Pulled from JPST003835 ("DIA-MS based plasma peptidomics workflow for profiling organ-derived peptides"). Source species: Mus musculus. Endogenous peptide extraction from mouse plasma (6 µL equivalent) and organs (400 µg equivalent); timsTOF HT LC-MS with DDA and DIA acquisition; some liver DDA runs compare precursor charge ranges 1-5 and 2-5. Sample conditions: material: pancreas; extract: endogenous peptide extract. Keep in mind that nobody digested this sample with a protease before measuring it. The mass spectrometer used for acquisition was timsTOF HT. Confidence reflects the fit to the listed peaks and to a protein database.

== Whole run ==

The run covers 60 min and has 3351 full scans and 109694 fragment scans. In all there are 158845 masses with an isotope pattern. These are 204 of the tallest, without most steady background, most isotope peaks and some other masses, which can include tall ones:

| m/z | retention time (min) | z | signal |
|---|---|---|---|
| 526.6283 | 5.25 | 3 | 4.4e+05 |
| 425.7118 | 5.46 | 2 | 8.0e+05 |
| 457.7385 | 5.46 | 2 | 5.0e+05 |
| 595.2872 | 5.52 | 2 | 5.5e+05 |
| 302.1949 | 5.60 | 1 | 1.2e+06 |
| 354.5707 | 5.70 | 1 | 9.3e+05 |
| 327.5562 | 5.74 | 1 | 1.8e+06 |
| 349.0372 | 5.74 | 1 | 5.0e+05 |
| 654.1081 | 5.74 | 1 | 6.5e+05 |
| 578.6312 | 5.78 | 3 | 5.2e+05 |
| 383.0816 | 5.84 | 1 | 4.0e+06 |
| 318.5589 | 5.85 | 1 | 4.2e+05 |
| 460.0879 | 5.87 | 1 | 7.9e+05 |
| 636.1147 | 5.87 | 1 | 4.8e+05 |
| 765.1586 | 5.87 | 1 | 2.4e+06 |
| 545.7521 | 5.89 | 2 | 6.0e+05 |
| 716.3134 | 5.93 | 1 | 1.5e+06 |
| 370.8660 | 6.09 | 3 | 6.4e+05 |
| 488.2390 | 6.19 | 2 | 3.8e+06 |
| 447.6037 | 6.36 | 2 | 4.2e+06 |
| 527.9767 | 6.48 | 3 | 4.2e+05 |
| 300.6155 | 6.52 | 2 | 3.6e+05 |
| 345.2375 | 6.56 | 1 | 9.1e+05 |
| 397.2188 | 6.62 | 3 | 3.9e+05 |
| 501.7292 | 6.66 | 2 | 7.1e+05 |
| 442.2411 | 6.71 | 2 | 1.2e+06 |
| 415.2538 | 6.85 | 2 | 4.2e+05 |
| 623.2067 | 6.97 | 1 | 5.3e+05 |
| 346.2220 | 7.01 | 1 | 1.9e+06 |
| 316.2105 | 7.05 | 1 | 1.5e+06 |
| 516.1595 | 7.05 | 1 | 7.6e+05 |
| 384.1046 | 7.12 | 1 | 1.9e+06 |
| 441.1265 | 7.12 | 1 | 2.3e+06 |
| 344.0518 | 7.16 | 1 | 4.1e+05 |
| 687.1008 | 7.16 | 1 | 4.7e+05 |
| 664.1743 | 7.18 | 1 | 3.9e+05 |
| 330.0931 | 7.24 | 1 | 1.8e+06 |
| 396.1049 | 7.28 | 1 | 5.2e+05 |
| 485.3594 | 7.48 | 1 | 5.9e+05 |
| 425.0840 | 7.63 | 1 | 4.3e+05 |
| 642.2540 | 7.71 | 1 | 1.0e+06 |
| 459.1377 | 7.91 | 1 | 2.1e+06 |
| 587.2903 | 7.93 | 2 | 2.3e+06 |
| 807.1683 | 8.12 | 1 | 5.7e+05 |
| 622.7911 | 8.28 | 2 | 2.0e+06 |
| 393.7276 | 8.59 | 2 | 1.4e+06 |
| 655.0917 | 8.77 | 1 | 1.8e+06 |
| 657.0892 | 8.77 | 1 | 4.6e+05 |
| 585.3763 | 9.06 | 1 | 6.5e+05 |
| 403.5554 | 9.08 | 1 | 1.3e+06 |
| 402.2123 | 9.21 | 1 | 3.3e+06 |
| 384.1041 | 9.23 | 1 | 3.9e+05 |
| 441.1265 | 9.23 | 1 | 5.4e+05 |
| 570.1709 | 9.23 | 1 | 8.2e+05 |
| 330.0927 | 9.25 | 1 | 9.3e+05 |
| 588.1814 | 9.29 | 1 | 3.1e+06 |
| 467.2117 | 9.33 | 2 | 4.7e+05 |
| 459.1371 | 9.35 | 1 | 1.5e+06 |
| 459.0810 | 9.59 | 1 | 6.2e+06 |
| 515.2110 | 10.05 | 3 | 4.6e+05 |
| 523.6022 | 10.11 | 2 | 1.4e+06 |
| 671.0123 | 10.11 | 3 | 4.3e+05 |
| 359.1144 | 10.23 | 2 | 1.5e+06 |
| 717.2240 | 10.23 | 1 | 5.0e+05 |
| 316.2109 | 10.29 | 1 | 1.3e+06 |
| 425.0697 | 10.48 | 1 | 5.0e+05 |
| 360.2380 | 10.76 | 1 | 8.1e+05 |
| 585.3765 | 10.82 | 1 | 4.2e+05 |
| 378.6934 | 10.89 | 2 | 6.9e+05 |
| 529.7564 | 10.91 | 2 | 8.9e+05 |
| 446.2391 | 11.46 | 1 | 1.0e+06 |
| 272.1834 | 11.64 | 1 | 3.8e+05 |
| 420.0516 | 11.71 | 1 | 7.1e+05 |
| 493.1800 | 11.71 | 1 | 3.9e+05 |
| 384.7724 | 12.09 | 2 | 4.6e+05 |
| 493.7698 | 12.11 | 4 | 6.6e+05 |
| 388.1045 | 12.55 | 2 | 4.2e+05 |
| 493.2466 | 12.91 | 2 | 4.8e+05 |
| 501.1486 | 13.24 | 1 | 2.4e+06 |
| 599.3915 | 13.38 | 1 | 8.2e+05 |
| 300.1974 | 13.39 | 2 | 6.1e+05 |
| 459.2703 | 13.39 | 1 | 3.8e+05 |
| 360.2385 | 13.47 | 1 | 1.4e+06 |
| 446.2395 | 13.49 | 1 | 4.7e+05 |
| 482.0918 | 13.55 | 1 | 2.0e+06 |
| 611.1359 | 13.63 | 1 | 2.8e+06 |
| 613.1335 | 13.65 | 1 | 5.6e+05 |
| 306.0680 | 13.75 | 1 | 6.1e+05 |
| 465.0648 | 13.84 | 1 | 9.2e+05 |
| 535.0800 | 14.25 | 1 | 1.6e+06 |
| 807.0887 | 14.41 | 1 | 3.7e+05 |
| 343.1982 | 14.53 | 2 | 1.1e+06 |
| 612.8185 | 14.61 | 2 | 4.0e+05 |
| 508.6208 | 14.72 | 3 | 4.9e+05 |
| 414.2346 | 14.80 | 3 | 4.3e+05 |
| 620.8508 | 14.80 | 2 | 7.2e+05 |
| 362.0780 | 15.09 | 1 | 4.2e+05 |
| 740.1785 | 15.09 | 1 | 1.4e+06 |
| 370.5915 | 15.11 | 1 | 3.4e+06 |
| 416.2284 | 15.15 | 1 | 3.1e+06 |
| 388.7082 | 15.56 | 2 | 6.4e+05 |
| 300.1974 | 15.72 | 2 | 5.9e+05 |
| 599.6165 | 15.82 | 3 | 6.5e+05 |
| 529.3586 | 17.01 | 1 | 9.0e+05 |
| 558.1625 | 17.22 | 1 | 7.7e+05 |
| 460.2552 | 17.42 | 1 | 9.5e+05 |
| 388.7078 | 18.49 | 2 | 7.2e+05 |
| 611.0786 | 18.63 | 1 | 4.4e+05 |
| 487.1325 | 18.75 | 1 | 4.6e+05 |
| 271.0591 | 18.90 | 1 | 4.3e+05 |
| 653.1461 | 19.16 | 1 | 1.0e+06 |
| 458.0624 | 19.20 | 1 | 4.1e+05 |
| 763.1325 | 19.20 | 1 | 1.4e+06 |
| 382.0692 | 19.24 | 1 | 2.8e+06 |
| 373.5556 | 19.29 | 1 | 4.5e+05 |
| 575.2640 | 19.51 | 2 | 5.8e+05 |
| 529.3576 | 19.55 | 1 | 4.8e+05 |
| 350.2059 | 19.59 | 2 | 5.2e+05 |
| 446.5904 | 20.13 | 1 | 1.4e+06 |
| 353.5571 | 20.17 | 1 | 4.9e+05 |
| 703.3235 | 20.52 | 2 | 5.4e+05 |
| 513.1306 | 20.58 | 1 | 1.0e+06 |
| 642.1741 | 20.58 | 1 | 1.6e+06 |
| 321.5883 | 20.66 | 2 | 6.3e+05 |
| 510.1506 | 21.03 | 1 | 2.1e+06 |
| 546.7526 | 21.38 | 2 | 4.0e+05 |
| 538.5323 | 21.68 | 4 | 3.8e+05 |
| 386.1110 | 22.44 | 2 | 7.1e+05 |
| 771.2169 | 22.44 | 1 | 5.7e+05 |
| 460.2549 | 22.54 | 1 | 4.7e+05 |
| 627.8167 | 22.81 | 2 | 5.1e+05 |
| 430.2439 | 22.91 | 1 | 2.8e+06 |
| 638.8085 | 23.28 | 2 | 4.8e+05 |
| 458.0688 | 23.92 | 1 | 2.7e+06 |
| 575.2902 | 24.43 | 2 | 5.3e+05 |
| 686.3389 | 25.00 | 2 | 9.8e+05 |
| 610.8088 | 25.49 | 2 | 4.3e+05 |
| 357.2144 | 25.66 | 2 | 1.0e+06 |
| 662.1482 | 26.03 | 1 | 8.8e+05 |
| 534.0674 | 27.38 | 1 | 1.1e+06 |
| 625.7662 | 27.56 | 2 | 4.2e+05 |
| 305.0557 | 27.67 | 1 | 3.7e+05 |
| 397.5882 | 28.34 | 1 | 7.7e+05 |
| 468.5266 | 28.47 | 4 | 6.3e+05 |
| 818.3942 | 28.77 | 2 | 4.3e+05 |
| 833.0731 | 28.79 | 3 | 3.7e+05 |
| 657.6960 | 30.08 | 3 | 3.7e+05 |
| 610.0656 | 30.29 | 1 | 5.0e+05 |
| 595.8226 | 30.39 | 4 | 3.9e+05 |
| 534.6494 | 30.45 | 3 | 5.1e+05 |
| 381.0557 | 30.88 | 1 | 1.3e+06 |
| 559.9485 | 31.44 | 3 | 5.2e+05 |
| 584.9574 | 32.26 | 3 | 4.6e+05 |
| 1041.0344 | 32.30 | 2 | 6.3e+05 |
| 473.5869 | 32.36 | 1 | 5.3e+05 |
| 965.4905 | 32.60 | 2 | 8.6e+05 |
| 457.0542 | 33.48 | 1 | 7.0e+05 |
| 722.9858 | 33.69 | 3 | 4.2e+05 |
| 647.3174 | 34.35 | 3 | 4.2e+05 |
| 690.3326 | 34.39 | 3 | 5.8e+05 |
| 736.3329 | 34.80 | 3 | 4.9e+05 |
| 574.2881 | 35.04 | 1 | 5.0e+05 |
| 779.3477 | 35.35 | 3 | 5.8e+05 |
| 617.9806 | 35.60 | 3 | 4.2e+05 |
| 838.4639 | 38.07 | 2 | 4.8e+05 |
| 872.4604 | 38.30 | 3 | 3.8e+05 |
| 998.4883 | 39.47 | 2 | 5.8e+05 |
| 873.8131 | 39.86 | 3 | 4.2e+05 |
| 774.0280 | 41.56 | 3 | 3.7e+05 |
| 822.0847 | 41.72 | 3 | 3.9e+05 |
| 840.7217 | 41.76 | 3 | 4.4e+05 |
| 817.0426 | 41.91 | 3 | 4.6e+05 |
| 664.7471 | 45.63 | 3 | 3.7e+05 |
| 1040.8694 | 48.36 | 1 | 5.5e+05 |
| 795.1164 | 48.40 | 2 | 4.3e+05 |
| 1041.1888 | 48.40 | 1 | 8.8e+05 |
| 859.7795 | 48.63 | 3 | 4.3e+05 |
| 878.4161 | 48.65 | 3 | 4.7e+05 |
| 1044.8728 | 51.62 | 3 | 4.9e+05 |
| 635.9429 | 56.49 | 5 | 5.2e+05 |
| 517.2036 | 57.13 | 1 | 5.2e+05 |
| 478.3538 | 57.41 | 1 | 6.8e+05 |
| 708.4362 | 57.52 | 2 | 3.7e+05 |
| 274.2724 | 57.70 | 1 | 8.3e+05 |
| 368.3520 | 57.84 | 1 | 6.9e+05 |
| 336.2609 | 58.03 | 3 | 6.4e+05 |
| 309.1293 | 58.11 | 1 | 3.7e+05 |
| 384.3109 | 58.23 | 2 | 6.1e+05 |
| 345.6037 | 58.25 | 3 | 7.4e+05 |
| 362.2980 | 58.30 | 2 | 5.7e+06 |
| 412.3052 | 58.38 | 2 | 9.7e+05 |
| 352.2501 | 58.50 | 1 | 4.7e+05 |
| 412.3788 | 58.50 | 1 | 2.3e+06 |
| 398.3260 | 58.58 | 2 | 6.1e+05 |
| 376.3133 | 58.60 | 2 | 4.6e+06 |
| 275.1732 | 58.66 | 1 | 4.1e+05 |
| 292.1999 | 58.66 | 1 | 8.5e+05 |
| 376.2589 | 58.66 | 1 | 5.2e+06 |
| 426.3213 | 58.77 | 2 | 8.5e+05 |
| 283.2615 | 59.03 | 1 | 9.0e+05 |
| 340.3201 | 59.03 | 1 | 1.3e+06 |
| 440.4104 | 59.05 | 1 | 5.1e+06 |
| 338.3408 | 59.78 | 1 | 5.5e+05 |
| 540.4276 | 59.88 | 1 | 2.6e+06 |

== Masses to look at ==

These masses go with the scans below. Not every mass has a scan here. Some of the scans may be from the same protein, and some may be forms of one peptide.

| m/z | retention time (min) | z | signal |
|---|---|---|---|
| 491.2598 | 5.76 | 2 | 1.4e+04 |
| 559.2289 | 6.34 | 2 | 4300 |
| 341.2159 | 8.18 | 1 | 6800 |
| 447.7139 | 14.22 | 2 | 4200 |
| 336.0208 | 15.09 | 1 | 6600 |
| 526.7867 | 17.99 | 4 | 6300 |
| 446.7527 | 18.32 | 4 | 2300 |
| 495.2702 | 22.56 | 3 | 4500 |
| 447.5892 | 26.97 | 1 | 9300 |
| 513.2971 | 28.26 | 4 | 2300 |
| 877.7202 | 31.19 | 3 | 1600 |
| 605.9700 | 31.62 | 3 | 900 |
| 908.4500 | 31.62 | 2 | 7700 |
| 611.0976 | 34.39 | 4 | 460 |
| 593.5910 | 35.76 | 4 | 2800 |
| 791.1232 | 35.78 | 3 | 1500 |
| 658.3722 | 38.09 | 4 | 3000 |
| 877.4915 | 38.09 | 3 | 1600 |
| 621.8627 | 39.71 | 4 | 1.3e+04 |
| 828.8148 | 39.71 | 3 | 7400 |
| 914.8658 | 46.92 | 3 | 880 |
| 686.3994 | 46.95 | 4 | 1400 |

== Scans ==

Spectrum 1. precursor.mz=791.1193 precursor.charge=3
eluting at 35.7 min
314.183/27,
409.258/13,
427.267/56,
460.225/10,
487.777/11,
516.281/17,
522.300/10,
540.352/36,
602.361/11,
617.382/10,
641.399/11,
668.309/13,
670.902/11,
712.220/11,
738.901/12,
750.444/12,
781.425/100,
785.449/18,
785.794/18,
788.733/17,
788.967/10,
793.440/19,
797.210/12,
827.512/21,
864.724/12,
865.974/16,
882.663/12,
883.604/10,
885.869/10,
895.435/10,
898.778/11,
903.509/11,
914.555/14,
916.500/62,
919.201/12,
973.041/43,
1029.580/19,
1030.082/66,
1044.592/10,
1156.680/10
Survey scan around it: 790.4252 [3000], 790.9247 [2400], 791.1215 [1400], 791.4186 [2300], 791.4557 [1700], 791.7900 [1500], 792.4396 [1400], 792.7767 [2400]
Fragment annotation:
y17++: 916.500
b5: 427.267
y18++: 973.041
b6: 540.352
b4: 314.183
y8: 827.512
y19++: 1029.580
prec-NH3+++: 785.449
b10++: 516.281
y16++: 865.974
y9: 914.555
b5-H2O: 409.258
b7: 641.399
b9: 903.509
y6: 602.361
y13++: 670.902
y11: 1156.680
y10++: 522.300
Best match: AGGKILTFDQLALESPKGRGTVL (prob. 99%)

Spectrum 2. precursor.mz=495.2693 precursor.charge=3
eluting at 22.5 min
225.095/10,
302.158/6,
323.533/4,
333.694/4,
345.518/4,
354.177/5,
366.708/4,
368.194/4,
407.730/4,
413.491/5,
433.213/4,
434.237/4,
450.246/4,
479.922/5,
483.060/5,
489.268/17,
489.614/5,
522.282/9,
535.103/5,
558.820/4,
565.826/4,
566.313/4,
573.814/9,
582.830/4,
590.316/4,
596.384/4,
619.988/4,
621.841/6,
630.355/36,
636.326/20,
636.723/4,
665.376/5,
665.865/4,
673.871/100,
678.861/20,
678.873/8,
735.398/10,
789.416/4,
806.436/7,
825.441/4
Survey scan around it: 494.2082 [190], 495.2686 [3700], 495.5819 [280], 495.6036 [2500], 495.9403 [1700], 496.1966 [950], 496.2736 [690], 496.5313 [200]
Fragment annotation:
y11++: 673.871
y10++: 630.355
y4: 636.326
prec-H2O+++: 489.268
y5: 735.398
b2: 225.095
y9++: 573.814
y6: 806.436
y10-NH3++: 621.841
y3: 450.246
y6-NH3: 789.416
y5++: 368.194
y3-NH3: 433.213
Best match: HSISPRAVWQFR (prob. 99%)

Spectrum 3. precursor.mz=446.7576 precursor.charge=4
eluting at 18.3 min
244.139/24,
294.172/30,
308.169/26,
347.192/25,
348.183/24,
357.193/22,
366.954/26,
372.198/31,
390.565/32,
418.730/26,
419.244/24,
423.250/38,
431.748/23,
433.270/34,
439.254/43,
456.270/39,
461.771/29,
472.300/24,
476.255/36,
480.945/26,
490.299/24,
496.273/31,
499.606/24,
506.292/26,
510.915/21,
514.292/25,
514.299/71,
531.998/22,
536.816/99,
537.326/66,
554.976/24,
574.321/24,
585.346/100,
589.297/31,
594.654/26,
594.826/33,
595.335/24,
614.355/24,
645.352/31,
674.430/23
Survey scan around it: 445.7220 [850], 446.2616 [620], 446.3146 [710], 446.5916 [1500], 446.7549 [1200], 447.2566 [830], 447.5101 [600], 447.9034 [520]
Fragment annotation:
y10++: 585.346
y9++: 536.816
y13+++: 514.299
y10+++: 390.565
int RTN: 372.198
y5-NH3: 645.352
b9-H2O++: 496.273
b8++: 461.771
b5++: 308.169
b2: 244.139
b6-NH3++: 348.183
b13+++: 499.606
prec+++: 595.335
y3: 419.244
y7++: 431.748
Best match: SRTNRPPLSLSRMIR (prob. 90%)

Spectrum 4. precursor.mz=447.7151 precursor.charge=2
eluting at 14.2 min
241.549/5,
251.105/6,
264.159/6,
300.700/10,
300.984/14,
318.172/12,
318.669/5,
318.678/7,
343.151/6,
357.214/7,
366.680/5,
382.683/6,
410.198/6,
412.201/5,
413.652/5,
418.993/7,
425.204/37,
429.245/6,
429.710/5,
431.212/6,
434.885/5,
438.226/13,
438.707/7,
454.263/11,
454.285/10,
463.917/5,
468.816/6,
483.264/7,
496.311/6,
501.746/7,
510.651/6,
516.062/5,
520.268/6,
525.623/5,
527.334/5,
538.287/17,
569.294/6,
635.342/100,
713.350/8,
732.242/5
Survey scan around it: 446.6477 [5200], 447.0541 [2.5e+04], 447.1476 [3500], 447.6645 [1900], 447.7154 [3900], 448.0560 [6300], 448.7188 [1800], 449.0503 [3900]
Fragment annotation:
y5: 635.342
y3: 425.204
y4: 538.287
y5++: 318.172
b7: 713.350
prec-H2O++: 438.707
int LKD: 357.214
y7-H2O++: 410.198
y6-H2O++: 366.680
Best match: GSDPLKDY (prob. 90%)

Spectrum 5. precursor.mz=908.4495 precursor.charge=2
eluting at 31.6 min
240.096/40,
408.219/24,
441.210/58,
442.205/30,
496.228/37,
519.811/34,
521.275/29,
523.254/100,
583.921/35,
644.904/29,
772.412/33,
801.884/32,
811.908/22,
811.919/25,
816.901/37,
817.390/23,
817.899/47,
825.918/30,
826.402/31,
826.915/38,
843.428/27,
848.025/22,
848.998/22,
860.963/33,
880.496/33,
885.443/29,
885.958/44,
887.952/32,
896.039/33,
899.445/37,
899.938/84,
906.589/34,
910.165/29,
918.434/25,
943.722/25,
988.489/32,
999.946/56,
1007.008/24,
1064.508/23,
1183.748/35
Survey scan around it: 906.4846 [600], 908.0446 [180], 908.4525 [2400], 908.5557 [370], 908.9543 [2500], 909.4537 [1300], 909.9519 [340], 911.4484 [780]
Fragment annotation:
y4: 523.254
prec-NH3++: 899.938
b4: 441.210
b14-H2O++: 816.901
prec-H2O++: 899.445
b14++: 825.918
y14-NH3++: 843.428
b8: 918.434
y3: 408.219
b14-NH3++: 817.390
Best match: [+42.0106]-AQQAADKYLYVDKNF (prob. 90%)

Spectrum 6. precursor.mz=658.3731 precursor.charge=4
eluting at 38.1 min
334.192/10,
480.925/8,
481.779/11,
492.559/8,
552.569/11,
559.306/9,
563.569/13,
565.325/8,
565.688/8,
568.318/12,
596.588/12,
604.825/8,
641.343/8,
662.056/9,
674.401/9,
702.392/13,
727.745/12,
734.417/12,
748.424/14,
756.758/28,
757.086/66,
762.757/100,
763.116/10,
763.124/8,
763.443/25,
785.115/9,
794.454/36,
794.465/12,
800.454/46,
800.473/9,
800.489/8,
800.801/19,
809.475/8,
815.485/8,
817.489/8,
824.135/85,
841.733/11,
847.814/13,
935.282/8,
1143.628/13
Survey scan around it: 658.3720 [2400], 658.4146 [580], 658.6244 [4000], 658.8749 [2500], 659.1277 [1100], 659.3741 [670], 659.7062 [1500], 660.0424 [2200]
Fragment annotation:
b20+++: 762.757
b22+++: 824.135
b21+++: 800.454
b23+++: 847.814
b6: 702.392
b20++: 1143.628
b8++: 481.779
a6: 674.401
b7: 815.485
Best match: RFIPTSIFVKPQGRLLEDTSIAAA (prob. 90%)

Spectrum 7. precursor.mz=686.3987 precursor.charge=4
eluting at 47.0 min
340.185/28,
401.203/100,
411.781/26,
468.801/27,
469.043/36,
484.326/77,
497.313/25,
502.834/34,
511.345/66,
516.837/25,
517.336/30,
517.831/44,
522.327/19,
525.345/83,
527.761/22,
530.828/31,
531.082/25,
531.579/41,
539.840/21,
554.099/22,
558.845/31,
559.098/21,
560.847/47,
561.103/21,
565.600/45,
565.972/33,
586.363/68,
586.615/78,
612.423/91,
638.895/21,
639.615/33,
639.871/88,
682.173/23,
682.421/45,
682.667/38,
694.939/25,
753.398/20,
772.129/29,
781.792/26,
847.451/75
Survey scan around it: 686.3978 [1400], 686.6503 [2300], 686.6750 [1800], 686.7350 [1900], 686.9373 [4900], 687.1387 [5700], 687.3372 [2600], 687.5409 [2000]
Fragment annotation:
y4: 401.203
b5: 612.423
b9++: 525.345
b4: 484.326
y15++: 847.451
b9-NH3++ isotope: 517.336
int IPE: 340.185
b8++: 468.801
b7++: 411.781
b12++: 694.939
b9-NH3++: 516.837
Best match: TRLLKPLNIPELLFATDRLHPDLG (prob. 90%)

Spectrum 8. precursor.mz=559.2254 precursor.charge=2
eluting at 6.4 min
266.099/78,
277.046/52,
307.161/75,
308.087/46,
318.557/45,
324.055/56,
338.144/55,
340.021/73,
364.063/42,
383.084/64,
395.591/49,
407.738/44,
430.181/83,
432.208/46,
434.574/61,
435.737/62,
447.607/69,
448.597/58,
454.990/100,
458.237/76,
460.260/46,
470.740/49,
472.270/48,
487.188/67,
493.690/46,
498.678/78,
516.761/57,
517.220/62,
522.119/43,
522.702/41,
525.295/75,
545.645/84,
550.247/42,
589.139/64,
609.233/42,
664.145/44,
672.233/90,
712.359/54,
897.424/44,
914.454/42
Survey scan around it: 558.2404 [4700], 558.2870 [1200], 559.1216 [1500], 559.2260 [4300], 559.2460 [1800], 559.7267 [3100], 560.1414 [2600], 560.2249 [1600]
Fragment annotation: nothing assigned
Best match: no confident match

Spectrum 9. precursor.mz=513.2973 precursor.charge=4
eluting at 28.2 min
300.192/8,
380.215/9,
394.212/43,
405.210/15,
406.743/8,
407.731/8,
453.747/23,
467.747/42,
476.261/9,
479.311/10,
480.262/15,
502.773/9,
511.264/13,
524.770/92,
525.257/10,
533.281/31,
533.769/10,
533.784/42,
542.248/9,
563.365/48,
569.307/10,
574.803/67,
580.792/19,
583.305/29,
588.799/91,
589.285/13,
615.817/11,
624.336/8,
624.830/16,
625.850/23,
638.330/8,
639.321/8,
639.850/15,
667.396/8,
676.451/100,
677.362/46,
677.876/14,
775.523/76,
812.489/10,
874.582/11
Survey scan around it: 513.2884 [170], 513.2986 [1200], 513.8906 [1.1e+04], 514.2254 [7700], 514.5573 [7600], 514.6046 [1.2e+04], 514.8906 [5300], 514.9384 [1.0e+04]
Fragment annotation:
y5: 676.451
b9++: 524.770
b10++: 588.799
y6: 775.523
y4: 563.365
b7++: 394.212
b8++: 467.747
y7: 874.582
b11++: 638.330
Best match: ARRTNSTFNQVVLKRLF (prob. 90%)

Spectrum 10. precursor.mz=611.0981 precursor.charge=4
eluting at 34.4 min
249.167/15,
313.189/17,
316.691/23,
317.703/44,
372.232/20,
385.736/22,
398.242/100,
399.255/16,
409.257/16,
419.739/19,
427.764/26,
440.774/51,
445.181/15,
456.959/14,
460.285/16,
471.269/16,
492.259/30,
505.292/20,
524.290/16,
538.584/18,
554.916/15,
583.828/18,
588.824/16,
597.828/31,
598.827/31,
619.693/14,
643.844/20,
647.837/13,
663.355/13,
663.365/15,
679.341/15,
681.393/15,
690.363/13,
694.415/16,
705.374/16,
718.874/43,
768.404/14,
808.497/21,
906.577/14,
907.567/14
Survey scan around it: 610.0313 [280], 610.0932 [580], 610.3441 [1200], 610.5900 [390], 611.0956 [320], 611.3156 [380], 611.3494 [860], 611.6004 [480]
Fragment annotation:
b12++: 718.874
b10++: 597.828
b9++: 524.290
y5: 694.415
b4-NH3: 471.269
b10-H2O++: 588.824
b13++: 768.404
y7: 906.577
Best match: FLARRTNSTFNQVVLKRLFM (prob. 90%)

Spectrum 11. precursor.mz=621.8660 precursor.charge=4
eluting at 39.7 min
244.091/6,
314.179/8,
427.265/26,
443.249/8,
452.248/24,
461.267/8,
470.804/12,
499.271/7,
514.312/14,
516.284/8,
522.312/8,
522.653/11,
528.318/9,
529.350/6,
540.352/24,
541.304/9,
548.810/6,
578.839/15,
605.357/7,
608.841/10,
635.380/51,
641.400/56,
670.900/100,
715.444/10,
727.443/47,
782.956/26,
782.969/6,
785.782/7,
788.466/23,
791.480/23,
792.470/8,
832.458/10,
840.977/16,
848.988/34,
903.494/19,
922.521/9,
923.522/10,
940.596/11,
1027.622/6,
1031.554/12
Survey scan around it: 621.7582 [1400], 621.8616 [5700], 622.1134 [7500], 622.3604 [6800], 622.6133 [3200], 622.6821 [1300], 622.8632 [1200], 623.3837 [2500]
Compared with scan 1, the neutral mass is about 113.10 Da heavier. The peaks in common include that scan's b4, b5, b6, b7, b9 and b10++. Shifted by that mass, divided by the ion's charge: scan 1's y6 to 715.444 (y7 here), y8 to 940.596 (y9 here), y10++ to 578.839 (y11++ here), y13++ to 727.443 (y14++ here), y16++ to 922.521 (y17++ here).
Fragment annotation:
y13++: 670.900
b7: 641.400
y12++: 635.380
y14++: 727.443
y16++: 848.988
y15-NH3++: 782.956
b5: 427.265
b9++: 452.248
b6: 540.352
y15++: 791.480
b8: 788.466
b9: 903.494
y11++: 578.839
y10++: 514.312
b10: 1031.554
y9++: 470.804
y9: 940.596
y7: 715.444
y17++: 922.521
b9-H2O++: 443.249
b4: 314.179
b10++: 516.284
y10: 1027.622
Best match: AGGKILTFDQLALESPKGRGTVLL (prob. 90%)

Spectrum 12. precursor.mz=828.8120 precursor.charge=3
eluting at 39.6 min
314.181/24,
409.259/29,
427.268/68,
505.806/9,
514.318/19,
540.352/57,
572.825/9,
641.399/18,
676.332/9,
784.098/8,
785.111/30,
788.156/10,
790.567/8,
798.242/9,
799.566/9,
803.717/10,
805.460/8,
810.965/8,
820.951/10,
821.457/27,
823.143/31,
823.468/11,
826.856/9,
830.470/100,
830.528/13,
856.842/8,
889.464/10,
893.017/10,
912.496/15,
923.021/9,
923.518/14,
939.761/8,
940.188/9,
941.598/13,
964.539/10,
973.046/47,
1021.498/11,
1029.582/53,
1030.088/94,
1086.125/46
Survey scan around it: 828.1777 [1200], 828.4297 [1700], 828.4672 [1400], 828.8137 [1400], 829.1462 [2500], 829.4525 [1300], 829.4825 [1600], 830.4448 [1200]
Same neutral mass as scan 11, in a different charge state and at about the same time. The peaks in common include scan 11's b4, b5, b6, b7 and y10++.
Fragment annotation:
y19++ isotope: 1030.088
b5: 427.268
b6: 540.352
y19++: 1029.582
y18++: 973.046
y20++: 1086.125
prec-NH3+++: 823.143
b5-H2O: 409.259
b16++: 821.457
b4: 314.181
y10++: 514.318
b7: 641.399
y18-NH3++: 964.539
y10-NH3++: 505.806
b11++: 572.825
Best match: AGGKILTFDQLALESPKGRGTVLL (prob. 90%)

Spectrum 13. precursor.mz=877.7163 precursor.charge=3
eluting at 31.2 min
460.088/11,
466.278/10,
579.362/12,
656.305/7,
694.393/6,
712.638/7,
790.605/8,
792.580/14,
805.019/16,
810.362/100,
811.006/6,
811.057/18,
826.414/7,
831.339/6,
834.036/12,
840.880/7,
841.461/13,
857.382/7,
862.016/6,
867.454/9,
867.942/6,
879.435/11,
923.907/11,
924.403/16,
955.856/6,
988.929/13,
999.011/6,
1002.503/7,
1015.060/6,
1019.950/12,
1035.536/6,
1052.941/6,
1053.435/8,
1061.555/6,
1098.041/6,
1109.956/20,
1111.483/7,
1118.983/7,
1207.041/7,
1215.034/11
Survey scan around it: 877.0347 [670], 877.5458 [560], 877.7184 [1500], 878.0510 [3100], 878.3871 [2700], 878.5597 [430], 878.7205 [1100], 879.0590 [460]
Fragment annotation:
y20+++: 810.362
y18++: 1109.956
y15++ isotope: 924.403
y6: 841.461
y4: 579.362
y21+++: 834.036
y20++: 1215.034
y15++: 923.907
y3: 466.278
y17++ isotope: 1053.435
y14-H2O++: 857.382
b6: 656.305
y17++: 1052.941
y5: 694.393
Best match: MAPLNEEDDEDEDSTVFDIKYR (prob. 90%)

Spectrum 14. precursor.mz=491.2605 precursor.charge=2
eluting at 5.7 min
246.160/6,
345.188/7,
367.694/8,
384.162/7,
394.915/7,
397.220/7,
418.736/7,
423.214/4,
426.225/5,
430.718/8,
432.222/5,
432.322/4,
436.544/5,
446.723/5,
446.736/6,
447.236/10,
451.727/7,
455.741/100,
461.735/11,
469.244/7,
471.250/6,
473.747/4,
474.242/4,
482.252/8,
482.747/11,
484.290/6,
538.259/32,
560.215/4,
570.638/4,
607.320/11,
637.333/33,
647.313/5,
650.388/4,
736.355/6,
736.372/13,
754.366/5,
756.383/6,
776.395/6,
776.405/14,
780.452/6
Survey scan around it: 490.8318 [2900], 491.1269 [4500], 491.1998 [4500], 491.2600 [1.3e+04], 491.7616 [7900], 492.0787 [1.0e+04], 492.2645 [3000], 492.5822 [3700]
Fragment annotation:
y5: 637.333
y4: 538.259
y6-NH3: 776.405
b5: 607.320
prec-NH3++: 482.747
prec-H2O++: 482.252
b3: 345.188
y6++: 397.220
y2: 246.160
b6: 736.355
b7++: 446.736
Best match: STRVYERA (prob. 99%)

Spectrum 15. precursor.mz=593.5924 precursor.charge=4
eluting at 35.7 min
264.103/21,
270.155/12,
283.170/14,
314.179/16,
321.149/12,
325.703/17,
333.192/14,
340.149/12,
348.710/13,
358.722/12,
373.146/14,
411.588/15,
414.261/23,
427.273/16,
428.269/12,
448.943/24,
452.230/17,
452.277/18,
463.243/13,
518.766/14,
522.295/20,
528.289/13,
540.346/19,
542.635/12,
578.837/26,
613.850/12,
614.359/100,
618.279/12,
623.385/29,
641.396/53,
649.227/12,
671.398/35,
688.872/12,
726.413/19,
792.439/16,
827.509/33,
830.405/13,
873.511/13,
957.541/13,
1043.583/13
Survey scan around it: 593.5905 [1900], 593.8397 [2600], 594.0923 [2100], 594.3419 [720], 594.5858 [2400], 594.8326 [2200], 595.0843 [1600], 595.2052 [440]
Same neutral mass as scan 1, in a different charge state and at about the same time. Shared peaks include that scan's b4, b6, b7, y8 and y10++.
Fragment annotation:
y12++: 614.359
b7: 641.396
y8: 827.509
b7-H2O: 623.385
y11++: 578.837
y8++: 414.261
y10++: 522.295
b6: 540.346
y14-NH3++: 726.413
y15++: 792.439
b4: 314.179
y10: 1043.583
Best match: AGGKILTFDQLALESPKGRGTVL (prob. 90%)

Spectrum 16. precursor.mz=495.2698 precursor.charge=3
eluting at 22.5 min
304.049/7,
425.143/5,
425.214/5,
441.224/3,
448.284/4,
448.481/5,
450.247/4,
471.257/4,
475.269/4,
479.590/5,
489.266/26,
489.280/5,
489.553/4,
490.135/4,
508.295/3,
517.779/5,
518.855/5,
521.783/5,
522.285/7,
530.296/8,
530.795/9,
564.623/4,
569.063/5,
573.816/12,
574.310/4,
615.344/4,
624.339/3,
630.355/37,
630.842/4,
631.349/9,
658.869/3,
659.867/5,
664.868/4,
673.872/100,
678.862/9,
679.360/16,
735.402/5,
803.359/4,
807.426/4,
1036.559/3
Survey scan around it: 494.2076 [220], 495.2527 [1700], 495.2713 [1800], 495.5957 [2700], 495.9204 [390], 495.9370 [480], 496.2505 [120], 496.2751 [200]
Same precursor as scan 2 and at about the same time. Recurring here: scan 2's y3, y5, y9++, y10++ and y11++.
Fragment annotation:
y11++: 673.872
y10++: 630.355
prec-H2O+++: 489.266
y9++: 573.816
y8++ isotope: 530.795
y8++: 530.296
y8-NH3++ isotope: 522.285
b9++: 517.779
y8-NH3++: 521.783
y5: 735.402
b4: 425.214
y3: 450.247
y11-H2O++: 664.868
Best match: HSISPRAVWQFR (prob. 99%)

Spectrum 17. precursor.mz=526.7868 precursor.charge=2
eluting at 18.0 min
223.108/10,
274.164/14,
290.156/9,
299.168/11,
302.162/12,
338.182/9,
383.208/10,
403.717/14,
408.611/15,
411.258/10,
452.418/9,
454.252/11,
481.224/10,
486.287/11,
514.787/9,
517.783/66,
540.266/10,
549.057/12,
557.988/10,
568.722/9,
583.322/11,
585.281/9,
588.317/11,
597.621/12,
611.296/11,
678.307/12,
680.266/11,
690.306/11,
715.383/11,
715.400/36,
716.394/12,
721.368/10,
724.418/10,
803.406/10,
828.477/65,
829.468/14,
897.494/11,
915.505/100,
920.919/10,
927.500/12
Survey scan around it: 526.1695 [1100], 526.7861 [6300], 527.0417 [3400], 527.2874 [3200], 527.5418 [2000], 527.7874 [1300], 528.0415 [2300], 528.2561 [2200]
Fragment annotation:
y8: 915.505
prec-H2O++: 517.783
y7: 828.477
y6: 715.383
y8-H2O: 897.494
b3: 338.182
Best match: HSISPRAVW (prob. 75%)

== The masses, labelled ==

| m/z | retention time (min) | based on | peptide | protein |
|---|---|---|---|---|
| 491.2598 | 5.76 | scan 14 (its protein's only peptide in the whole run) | STRVYERA | Fabp4 (rests on one peptide) |
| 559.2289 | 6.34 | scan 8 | unknown | - |
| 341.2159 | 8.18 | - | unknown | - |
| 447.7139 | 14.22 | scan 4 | GSDPLKDY | Pla2g1b |
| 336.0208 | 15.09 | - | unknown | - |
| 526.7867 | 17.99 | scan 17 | HSISPRAVW (uncertain) | Pla2g1b, if the peptide is right |
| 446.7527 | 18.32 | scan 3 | SRTNRPPLSLSRMIR | Rpl18 |
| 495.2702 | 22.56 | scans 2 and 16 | HSISPRAVWQFR | Pla2g1b |
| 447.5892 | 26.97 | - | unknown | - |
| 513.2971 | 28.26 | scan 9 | ARRTNSTFNQVVLKRLF | Rpl18 |
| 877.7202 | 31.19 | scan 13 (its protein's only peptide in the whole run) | MAPLNEEDDEDEDSTVFDIKYR | Fam174b (rests on one peptide) |
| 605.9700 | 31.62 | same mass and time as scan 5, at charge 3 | [+42.0106]-AQQAADKYLYVDKNF | Myh9 |
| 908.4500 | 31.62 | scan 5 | [+42.0106]-AQQAADKYLYVDKNF | Myh9 |
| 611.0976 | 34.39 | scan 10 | FLARRTNSTFNQVVLKRLFM | Rpl18 |
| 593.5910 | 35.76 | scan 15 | AGGKILTFDQLALESPKGRGTVL | Rpl18 |
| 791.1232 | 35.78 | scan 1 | AGGKILTFDQLALESPKGRGTVL | Rpl18 |
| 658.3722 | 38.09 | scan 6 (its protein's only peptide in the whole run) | RFIPTSIFVKPQGRLLEDTSIAAA | Trappc11 (rests on one peptide) |
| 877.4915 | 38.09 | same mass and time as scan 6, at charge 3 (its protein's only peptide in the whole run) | RFIPTSIFVKPQGRLLEDTSIAAA | Trappc11 (rests on one peptide) |
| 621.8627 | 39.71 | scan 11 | AGGKILTFDQLALESPKGRGTVLL | Rpl18 |
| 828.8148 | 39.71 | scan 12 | AGGKILTFDQLALESPKGRGTVLL | Rpl18 |
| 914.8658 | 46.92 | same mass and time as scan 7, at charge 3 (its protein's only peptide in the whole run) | TRLLKPLNIPELLFATDRLHPDLG | Scfd2 (rests on one peptide) |
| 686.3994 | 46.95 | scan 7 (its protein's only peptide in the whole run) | TRLLKPLNIPELLFATDRLHPDLG | Scfd2 (rests on one peptide) |

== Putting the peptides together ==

- Scans 1, 3, 9, 10, 11, 12 and 15: 5 peptides of Large ribosomal subunit protein eL18 (Rpl18, P35980). These scans cover residues 34-68 and 116-139 of its 188 residues.
- Scans 2, 4 and 16: 2 peptides of Phospholipase A2 (Pla2g1b, Q9Z0Y2). These scans cover residues 17-28 and 37-44 of its 146 residues. Scan 17 may belong here too.